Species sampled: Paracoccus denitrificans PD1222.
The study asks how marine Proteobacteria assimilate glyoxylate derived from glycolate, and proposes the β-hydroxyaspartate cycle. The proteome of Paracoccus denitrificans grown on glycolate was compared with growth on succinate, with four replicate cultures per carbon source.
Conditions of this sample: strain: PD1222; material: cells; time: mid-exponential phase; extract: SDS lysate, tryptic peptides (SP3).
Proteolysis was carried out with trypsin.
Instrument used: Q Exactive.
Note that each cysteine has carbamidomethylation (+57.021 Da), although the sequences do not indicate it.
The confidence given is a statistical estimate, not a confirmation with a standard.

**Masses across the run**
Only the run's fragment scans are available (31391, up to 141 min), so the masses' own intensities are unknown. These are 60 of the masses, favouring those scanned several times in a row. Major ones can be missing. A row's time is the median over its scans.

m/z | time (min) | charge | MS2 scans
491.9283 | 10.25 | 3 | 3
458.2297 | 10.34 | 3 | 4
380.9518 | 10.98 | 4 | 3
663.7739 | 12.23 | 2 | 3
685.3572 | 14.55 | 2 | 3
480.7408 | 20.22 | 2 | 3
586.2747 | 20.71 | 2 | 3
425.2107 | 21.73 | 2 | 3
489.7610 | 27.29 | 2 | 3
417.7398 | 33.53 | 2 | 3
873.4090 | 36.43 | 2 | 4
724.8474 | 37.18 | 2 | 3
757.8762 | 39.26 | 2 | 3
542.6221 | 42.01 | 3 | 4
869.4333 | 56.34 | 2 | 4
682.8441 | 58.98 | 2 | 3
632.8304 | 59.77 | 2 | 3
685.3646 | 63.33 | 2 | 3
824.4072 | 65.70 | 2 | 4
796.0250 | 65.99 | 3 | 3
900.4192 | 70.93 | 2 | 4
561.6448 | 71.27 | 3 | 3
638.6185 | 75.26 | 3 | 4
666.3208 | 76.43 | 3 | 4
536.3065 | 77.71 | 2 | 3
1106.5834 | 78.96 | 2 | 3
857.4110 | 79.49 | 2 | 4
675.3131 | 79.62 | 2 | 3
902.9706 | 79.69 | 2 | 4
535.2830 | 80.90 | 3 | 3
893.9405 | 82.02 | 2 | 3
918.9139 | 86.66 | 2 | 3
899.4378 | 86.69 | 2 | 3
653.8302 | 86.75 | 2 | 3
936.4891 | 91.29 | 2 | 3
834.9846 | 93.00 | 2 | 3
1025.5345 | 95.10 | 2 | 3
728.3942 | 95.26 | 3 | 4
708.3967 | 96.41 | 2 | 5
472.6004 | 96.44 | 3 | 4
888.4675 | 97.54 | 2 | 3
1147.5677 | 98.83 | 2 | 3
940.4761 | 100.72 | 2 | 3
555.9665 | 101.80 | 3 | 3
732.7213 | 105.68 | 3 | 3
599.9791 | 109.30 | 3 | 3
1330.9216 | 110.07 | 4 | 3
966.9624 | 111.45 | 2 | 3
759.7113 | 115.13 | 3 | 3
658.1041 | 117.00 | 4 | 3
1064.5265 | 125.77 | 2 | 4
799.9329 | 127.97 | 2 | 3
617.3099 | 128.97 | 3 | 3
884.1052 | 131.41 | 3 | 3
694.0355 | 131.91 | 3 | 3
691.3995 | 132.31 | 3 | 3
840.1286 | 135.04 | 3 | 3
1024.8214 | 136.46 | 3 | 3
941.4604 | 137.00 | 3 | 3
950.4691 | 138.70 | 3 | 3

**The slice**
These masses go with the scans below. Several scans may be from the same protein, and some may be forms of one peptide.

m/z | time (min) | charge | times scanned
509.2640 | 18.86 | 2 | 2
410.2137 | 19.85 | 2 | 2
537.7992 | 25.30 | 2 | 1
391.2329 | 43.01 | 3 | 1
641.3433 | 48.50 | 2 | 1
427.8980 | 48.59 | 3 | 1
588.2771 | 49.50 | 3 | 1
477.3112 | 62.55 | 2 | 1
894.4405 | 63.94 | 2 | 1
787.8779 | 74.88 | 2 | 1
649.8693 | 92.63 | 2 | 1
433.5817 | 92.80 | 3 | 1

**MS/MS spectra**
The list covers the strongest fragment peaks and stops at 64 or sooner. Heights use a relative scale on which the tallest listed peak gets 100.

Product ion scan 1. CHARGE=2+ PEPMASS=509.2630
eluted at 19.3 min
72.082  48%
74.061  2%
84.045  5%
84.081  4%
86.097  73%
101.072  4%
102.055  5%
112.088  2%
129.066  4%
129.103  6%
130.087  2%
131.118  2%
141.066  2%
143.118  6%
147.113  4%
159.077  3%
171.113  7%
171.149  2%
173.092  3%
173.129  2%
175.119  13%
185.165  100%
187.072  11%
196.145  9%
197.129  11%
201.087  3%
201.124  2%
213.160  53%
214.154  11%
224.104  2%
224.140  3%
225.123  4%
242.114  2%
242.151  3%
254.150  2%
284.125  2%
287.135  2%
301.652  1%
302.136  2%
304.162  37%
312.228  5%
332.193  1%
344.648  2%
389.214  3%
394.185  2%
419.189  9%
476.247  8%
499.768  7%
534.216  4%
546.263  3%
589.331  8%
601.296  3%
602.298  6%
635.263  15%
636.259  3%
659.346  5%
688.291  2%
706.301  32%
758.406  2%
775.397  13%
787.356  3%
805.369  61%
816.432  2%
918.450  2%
Putative peptide: VIVATDDER, 99%
Labelled peaks: y1 = 175.119 | y2 = 304.162 | y3 = 419.189 | y4 = 534.216 | y5 = 635.263 | y6 = 706.301 | y7 = 805.369 | y8 = 918.450 | b2 = 213.160 | b3 = 312.228 | y2-NH3 = 287.135 | y6-H2O = 688.291 | y6-H2O^2 = 344.648 | y7-H2O = 787.356 | y7-H2O^2 = 394.185 | a2 = 185.165 | int(VA-CO) = 143.118 | int(VA) = 171.113 | int(AT) = 173.092 | imm. V = 72.082 | imm. T = 74.061 | imm. E-H2O = 84.045 | imm. L/I = 86.097 | imm. E = 102.055 | imm. R-NH3 = 112.088

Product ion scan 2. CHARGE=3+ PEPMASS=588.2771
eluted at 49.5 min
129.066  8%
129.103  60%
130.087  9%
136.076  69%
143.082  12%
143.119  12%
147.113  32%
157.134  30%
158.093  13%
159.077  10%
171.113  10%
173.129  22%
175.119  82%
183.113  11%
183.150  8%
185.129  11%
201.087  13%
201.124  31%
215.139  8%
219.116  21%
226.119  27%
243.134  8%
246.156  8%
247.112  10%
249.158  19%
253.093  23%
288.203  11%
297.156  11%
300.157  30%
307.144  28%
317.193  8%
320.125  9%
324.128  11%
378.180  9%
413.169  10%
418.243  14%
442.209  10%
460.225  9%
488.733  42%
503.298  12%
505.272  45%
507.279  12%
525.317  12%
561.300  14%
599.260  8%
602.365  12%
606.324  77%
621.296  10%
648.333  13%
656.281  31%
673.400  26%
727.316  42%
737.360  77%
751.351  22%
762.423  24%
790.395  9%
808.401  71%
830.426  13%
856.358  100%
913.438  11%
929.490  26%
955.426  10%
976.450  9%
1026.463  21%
Putative peptide: DHAAGFGAEVAMTSTAAR, 99%
Labelled peaks: y1 = 175.119 | y2 = 246.156 | y3 = 317.193 | y4 = 418.243 | y5 = 505.272 | y6 = 606.324 | y7 = 737.360 | y8 = 808.401 | b2 = 253.093 | b3 = 324.128 | b6 = 599.260 | b7 = 656.281 | b8 = 727.316 | b9 = 856.358 | b10 = 955.426 | b11 = 1026.463 | y1-NH3 = 158.093 | y8-H2O = 790.395 | int(AG) = 129.066 | int(AA) = 143.082 | int(VA-CO) = 143.119 | int(VA) = 171.113 | int(AE) = 201.087 | int(AEV) = 300.157 | int(MTS) = 320.125

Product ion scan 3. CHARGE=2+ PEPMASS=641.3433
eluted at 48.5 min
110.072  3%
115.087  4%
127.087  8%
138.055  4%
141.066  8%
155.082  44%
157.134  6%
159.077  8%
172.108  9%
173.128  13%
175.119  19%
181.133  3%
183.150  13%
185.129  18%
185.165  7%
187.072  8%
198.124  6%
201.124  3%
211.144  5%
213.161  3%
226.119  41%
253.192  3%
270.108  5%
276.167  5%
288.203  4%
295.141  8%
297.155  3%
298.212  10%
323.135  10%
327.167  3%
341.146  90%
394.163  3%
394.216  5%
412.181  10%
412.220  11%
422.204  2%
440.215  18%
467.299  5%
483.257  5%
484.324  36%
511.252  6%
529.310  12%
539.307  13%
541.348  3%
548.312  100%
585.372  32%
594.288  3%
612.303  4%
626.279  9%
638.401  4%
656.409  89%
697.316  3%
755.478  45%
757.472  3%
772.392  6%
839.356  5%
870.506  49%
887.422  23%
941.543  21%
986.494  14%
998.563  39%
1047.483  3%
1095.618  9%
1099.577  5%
Putative peptide: ADPGADVATPVLR, 99%
Labelled peaks: y1 = 175.119 | y2 = 288.203 | y4 = 484.324 | y5 = 585.372 | y6 = 656.409 | y7 = 755.478 | y8 = 870.506 | y9 = 941.543 | y10 = 998.563 | y11 = 1095.618 | y11^2 = 548.312 | b2 = 187.072 | b4 = 341.146 | b5 = 412.181 | b7 = 626.279 | b8 = 697.316 | y4-NH3 = 467.299 | y6-H2O = 638.401 | y11-H2O^2 = 539.307 | b4-H2O = 323.135 | a2 = 159.077 | int(PG-CO) = 127.087 | int(PG) = 155.082 | int(VL-CO) = 185.165 | int(VL) = 213.161 | int(PGA) = 226.119 | int(DPG) = 270.108 | int(PGADV) = 440.215 | int(PGADVA) = 511.252

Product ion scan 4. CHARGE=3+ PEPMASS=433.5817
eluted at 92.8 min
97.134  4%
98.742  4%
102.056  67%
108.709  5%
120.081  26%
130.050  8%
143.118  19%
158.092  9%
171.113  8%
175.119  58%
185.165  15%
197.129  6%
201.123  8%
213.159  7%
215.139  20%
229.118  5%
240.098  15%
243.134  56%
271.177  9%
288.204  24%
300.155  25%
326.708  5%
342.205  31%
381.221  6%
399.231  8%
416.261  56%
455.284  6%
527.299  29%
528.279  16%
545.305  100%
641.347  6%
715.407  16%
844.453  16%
Putative peptide: LEVLEGLEQLR, 99%
Labelled peaks: y1 = 175.119 | y2 = 288.204 | y3 = 416.261 | y4 = 545.305 | y6 = 715.407 | y7 = 844.453 | b2 = 243.134 | b3 = 342.205 | b4 = 455.284 | b6 = 641.347 | y1-NH3 = 158.092 | y2-NH3 = 271.177 | y3-NH3 = 399.231 | y4-H2O = 527.299 | y4-NH3 = 528.279 | a2 = 215.139 | int(GL-CO) = 143.118 | int(GL) = 171.113 | int(VL-CO) = 185.165 | int(EV-CO) = 201.123 | int(VL) = 213.159 | int(EV) = 229.118 | int(LEG) = 300.155 | imm. E = 102.056

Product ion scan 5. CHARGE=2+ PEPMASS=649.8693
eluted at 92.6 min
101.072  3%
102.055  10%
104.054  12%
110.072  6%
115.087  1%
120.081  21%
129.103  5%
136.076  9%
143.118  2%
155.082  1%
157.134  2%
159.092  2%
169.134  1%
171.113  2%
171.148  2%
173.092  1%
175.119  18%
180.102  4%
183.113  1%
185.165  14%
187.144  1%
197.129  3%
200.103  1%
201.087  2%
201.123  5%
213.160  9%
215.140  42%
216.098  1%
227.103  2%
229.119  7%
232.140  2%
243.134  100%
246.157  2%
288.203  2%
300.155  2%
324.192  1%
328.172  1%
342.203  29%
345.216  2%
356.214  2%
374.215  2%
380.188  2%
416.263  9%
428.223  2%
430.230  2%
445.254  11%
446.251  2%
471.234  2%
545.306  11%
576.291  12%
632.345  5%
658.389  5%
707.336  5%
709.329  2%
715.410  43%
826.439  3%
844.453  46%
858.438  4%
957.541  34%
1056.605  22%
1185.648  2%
Same neutral mass as scan 4, in a different charge state and at about the same time. Recurring here: scan 4's b2, b3, y1, y2, y3, y4, y6 and y7.
Putative peptide: LEVLEGLEQLR, 99%
Labelled peaks: y1 = 175.119 | y2 = 288.203 | y3 = 416.263 | y4 = 545.306 | y5 = 658.389 | y6 = 715.410 | y7 = 844.453 | y8 = 957.541 | y9 = 1056.605 | y10 = 1185.648 | b2 = 243.134 | b3 = 342.203 | y7-H2O = 826.439 | b3-H2O = 324.192 | a2 = 215.140 | int(GL-CO) = 143.118 | int(GL) = 171.113 | int(VL-CO) = 185.165 | int(EV-CO) = 201.123 | int(VL) = 213.160 | int(EV) = 229.119 | int(LEG) = 300.155 | imm. Q = 101.072 | imm. E = 102.055

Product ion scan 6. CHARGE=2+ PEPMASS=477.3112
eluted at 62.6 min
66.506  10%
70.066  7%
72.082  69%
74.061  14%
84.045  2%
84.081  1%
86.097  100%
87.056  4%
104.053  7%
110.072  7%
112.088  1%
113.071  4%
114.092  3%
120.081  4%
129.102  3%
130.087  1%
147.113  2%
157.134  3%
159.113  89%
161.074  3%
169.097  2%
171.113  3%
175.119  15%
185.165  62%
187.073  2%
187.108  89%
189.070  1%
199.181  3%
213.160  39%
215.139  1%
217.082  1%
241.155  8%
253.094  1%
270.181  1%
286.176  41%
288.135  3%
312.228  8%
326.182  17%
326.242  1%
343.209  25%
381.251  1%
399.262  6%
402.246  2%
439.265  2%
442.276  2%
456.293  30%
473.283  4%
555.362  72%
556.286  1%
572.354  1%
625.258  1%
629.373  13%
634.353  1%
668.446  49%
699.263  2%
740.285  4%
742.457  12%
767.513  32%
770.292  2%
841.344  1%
Putative peptide: SVVIVIPAR, 99%
Labelled peaks: y1 = 175.119 | y3 = 343.209 | y4 = 456.293 | y5 = 555.362 | y6 = 668.446 | y7 = 767.513 | b2 = 187.108 | b3 = 286.176 | b4 = 399.262 | y3-NH3 = 326.182 | y4-NH3 = 439.265 | b2-H2O = 169.097 | b4-H2O = 381.251 | a2 = 159.113 | int(VI-CO) = 185.165 | int(VI) = 213.160 | int(VVI) = 312.228 | int(IVI) = 326.242 | imm. P = 70.066 | imm. V = 72.082 | imm. L/I = 86.097 | imm. R-NH3 = 112.088

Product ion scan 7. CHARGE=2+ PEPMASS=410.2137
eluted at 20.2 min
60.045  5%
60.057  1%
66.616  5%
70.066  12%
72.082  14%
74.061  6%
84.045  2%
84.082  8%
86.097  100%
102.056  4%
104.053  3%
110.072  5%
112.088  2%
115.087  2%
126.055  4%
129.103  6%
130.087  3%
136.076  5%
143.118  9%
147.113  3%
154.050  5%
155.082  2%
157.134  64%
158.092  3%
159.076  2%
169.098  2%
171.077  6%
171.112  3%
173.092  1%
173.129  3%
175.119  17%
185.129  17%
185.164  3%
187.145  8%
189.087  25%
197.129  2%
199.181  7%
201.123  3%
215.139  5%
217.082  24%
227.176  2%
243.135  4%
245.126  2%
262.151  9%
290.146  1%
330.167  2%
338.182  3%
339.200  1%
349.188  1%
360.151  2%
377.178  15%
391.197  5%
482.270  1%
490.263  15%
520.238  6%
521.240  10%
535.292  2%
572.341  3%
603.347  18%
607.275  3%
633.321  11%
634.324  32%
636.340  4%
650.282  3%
Putative peptide: SELISDR, 99%
Labelled peaks: y1 = 175.119 | y2 = 290.146 | y3 = 377.178 | y4 = 490.263 | y5 = 603.347 | b2 = 217.082 | b3 = 330.167 | y1-NH3 = 158.092 | y3-NH3 = 360.151 | a1 = 60.045 | a2 = 189.087 | int(IS-CO) = 173.129 | int(LI-CO) = 199.181 | int(IS) = 201.123 | int(EL-CO) = 215.139 | int(LI) = 227.176 | int(EL) = 243.135 | imm. E-H2O = 84.045 | imm. L/I = 86.097 | imm. E = 102.056 | imm. R-NH3 = 112.088

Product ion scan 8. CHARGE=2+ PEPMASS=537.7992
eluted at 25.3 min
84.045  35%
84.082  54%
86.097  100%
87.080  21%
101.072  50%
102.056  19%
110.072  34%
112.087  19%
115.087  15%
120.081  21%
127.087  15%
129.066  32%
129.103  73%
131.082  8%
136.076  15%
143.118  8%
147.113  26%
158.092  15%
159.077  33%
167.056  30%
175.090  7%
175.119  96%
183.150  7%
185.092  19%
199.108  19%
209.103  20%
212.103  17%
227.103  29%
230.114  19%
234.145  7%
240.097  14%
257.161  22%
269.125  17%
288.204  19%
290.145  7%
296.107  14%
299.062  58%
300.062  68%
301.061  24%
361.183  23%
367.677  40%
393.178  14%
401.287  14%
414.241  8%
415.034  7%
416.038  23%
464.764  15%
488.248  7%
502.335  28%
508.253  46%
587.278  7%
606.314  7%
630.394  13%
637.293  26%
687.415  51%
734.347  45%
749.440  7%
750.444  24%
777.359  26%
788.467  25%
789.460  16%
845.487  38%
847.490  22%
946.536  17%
Putative peptide: GATGTGQTLIR, 99%
Labelled peaks: y1 = 175.119 | y2 = 288.204 | y3 = 401.287 | y4 = 502.335 | y5 = 630.394 | y6 = 687.415 | y7 = 788.467 | y8 = 845.487 | y9 = 946.536 | b2 = 129.066 | b3 = 230.114 | y1-NH3 = 158.092 | y8-H2O^2 = 414.241 | y9-H2O^2 = 464.764 | b3-H2O = 212.103 | b4-H2O = 269.125 | a2 = 101.072 | imm. Q-NH3 = 84.045 | imm. L/I = 86.097 | imm. R-NH3 = 112.087

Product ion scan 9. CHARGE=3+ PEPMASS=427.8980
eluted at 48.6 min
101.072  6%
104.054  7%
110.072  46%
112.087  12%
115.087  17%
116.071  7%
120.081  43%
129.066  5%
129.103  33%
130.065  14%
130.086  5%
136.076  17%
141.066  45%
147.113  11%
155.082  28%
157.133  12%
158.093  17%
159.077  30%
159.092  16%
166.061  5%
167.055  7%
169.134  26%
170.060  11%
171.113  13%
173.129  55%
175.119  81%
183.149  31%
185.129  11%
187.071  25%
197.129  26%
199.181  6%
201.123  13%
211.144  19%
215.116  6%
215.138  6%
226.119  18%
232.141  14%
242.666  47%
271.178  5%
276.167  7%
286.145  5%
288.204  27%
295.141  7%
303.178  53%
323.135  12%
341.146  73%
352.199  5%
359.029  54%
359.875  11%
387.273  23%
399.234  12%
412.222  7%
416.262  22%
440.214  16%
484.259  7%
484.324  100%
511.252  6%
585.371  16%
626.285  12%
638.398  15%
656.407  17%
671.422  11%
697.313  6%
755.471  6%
Same neutral mass as scan 3, at another charge and at about the same time. Shared peaks include that scan's b7, b8, y1, y2, y4, y5, y6 and y7.
Putative peptide: ADPGADVATPVLR, 99%
Labelled peaks: y1 = 175.119 | y2 = 288.204 | y3 = 387.273 | y4 = 484.324 | y4^2 = 242.666 | y5 = 585.371 | y6 = 656.407 | y7 = 755.471 | b2 = 187.071 | b4 = 341.146 | b7 = 626.285 | b8 = 697.313 | y1-NH3 = 158.093 | y2-NH3 = 271.178 | y6-H2O = 638.398 | b4-H2O = 323.135 | a2 = 159.077 | int(PGA) = 226.119 | int(PGADV) = 440.214 | int(PGADVA) = 511.252 | imm. R-NH3 = 112.087

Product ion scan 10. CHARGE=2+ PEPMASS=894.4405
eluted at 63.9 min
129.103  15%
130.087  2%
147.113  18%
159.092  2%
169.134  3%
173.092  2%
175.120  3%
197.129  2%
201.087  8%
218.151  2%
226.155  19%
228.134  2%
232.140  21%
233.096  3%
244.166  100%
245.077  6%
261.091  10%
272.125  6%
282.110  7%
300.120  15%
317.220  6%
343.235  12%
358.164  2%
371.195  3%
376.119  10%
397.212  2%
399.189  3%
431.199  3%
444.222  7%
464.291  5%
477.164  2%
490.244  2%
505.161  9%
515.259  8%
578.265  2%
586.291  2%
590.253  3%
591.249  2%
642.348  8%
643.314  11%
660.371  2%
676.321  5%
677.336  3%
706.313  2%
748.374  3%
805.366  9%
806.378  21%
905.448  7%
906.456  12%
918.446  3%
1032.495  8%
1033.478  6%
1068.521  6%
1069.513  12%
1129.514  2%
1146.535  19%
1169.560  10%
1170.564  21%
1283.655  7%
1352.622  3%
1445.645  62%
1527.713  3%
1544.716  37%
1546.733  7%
Putative peptide: GREFWELNNPSDVPK, 99%
Labelled peaks: y1 = 147.113 | y2 = 244.166 | y3 = 343.235 | y6 = 642.348 | b4 = 490.244 | b5 = 676.321 | b6 = 805.366 | b7 = 918.446 | b8 = 1032.495 | b9 = 1146.535 | b12 = 1445.645 | b13 = 1544.716 | y1-H2O = 129.103 | y1-NH3 = 130.087 | y2-H2O = 226.155 | b9-NH3 = 1129.514 | int(VP-CO) = 169.134 | int(VP) = 197.129 | int(LN) = 228.134 | int(PSD-H2O) = 282.110 | int(PSD) = 300.120 | int(PSDV) = 399.189 | imm. W = 159.092
Another precursor seems to contribute: MEDEITYVYGAAPDGR/2 at m/z 893.90, with y1 = 175.120 | y2 = 232.140 | b2 = 261.091 | b3 = 376.119 | y4 = 444.222 | b4 = 505.161 | y5 = 515.259 | y6 = 586.291 | y7 = 643.314 | y8 = 806.378 | y9 = 905.448 | y11 = 1169.560

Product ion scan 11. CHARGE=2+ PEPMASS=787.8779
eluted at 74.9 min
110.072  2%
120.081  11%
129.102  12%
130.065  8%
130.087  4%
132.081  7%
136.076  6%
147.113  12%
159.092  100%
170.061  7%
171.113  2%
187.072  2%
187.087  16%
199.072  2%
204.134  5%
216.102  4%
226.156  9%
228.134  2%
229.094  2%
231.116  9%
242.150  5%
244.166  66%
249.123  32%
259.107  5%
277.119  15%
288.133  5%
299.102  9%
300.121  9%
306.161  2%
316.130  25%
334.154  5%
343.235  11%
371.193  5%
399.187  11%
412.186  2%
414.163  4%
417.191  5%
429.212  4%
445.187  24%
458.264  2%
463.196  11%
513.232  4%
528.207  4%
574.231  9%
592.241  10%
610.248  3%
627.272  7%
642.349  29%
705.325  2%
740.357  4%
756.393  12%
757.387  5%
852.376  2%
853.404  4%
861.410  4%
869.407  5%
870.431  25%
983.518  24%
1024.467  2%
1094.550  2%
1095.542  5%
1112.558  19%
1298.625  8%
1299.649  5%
Against scan 10, the neutral mass is about 213.13 Da lighter. Recurring here: scan 10's y1, y2, y3 and y6. Shifted by that mass: that scan's b4 to 277.119 (b2 here), b5 to 463.196 (b3 here), b6 to 592.241 (b4 here), b7 to 705.325 (b5 here).
Putative peptide: EFWELNNPSDVPK, 99%
Labelled peaks: y1 = 147.113 | y2 = 244.166 | y3 = 343.235 | y4 = 458.264 | y6 = 642.349 | y7 = 756.393 | y8 = 870.431 | y9 = 983.518 | y10 = 1112.558 | y11 = 1298.625 | b2 = 277.119 | b3 = 463.196 | b4 = 592.241 | b5 = 705.325 | y1-H2O = 129.102 | y1-NH3 = 130.087 | y2-H2O = 226.156 | y8-NH3 = 853.404 | y10-H2O = 1094.550 | y10-NH3 = 1095.542 | b2-H2O = 259.107 | b3-H2O = 445.187 | b4-H2O = 574.231 | a2 = 249.123 | int(LN) = 228.134 | int(NN) = 229.094 | int(WE-CO) = 288.133 | int(PSD) = 300.121 | int(FW-CO) = 306.161 | int(WE) = 316.130 | int(FW) = 334.154 | int(PSDV) = 399.187 | int(NPSD) = 414.163 | int(WEL) = 429.212 | imm. F = 120.081 | imm. W = 159.092

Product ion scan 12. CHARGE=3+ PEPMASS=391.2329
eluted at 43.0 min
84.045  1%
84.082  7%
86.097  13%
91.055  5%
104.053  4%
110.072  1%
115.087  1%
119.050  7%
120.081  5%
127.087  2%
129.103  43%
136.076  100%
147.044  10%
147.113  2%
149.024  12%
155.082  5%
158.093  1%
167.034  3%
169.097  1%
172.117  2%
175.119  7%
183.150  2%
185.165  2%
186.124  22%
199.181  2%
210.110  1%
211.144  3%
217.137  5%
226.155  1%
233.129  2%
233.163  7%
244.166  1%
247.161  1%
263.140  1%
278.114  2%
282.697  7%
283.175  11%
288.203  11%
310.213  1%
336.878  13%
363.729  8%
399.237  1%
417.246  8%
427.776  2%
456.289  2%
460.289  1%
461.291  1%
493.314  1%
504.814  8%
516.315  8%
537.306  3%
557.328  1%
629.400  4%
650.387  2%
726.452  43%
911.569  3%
Putative peptide: YPGKPLVELR, 99%
Labelled peaks: y1 = 175.119 | y2 = 288.203 | y3 = 417.246 | y4 = 516.315 | y5 = 629.400 | y6 = 726.452 | y6^2 = 363.729 | y7^2 = 427.776 | y8 = 911.569 | y8^2 = 456.289 | y9^2 = 504.814 | y9^3 = 336.878 | y1-NH3 = 158.093 | y3-H2O = 399.237 | a2 = 233.129 | int(PG-CO) = 127.087 | int(PG) = 155.082 | int(PL-CO) = 183.150 | int(GK) = 186.124 | int(PL) = 211.144 | int(KP) = 226.155 | int(PGK) = 283.175 | int(PLV) = 310.213 | int(PGKPL) = 493.314 | imm. E-H2O = 84.045 | imm. K-NH3 = 84.082 | imm. L/I = 86.097 | imm. Y = 136.076

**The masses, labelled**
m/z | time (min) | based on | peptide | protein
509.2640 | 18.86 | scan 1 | VIVATDDER | 3-deoxy-manno-octulosonate cytidylyltransferase (A1B4E6)
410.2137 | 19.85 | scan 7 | SELISDR | 3-deoxy-manno-octulosonate cytidylyltransferase (A1B4E6)
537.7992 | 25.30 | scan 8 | GATGTGQTLIR | 3-deoxy-manno-octulosonate cytidylyltransferase (A1B4E6)
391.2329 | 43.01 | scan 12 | YPGKPLVELR | 3-deoxy-manno-octulosonate cytidylyltransferase (A1B4E6)
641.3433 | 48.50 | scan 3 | ADPGADVATPVLR | 3-deoxy-manno-octulosonate cytidylyltransferase (A1B4E6)
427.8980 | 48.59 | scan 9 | ADPGADVATPVLR | 3-deoxy-manno-octulosonate cytidylyltransferase (A1B4E6)
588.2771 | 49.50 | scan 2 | DHAAGFGAEVAMTSTAAR | 3-deoxy-manno-octulosonate cytidylyltransferase (A1B4E6)
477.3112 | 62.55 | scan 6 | SVVIVIPAR | 3-deoxy-manno-octulosonate cytidylyltransferase (A1B4E6)
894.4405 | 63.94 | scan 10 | GREFWELNNPSDVPK | 3-deoxy-manno-octulosonate cytidylyltransferase (A1B4E6)
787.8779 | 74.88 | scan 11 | EFWELNNPSDVPK | 3-deoxy-manno-octulosonate cytidylyltransferase (A1B4E6)
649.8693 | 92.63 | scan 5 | LEVLEGLEQLR | 3-deoxy-manno-octulosonate cytidylyltransferase (A1B4E6)
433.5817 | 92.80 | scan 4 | LEVLEGLEQLR | 3-deoxy-manno-octulosonate cytidylyltransferase (A1B4E6)

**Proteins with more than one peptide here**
- Scans 1, 2, 3, 4, 5, 6, 7, 8, 9, 10, 11 and 12: 10 peptides of 3-deoxy-manno-octulosonate cytidylyltransferase (Pden_2299, A1B4E6). These scans cover residues 2-10, 16-36, 51-59, 62-79, 123-135, 142-148, 214-224 and 241-255 of its 266 residues.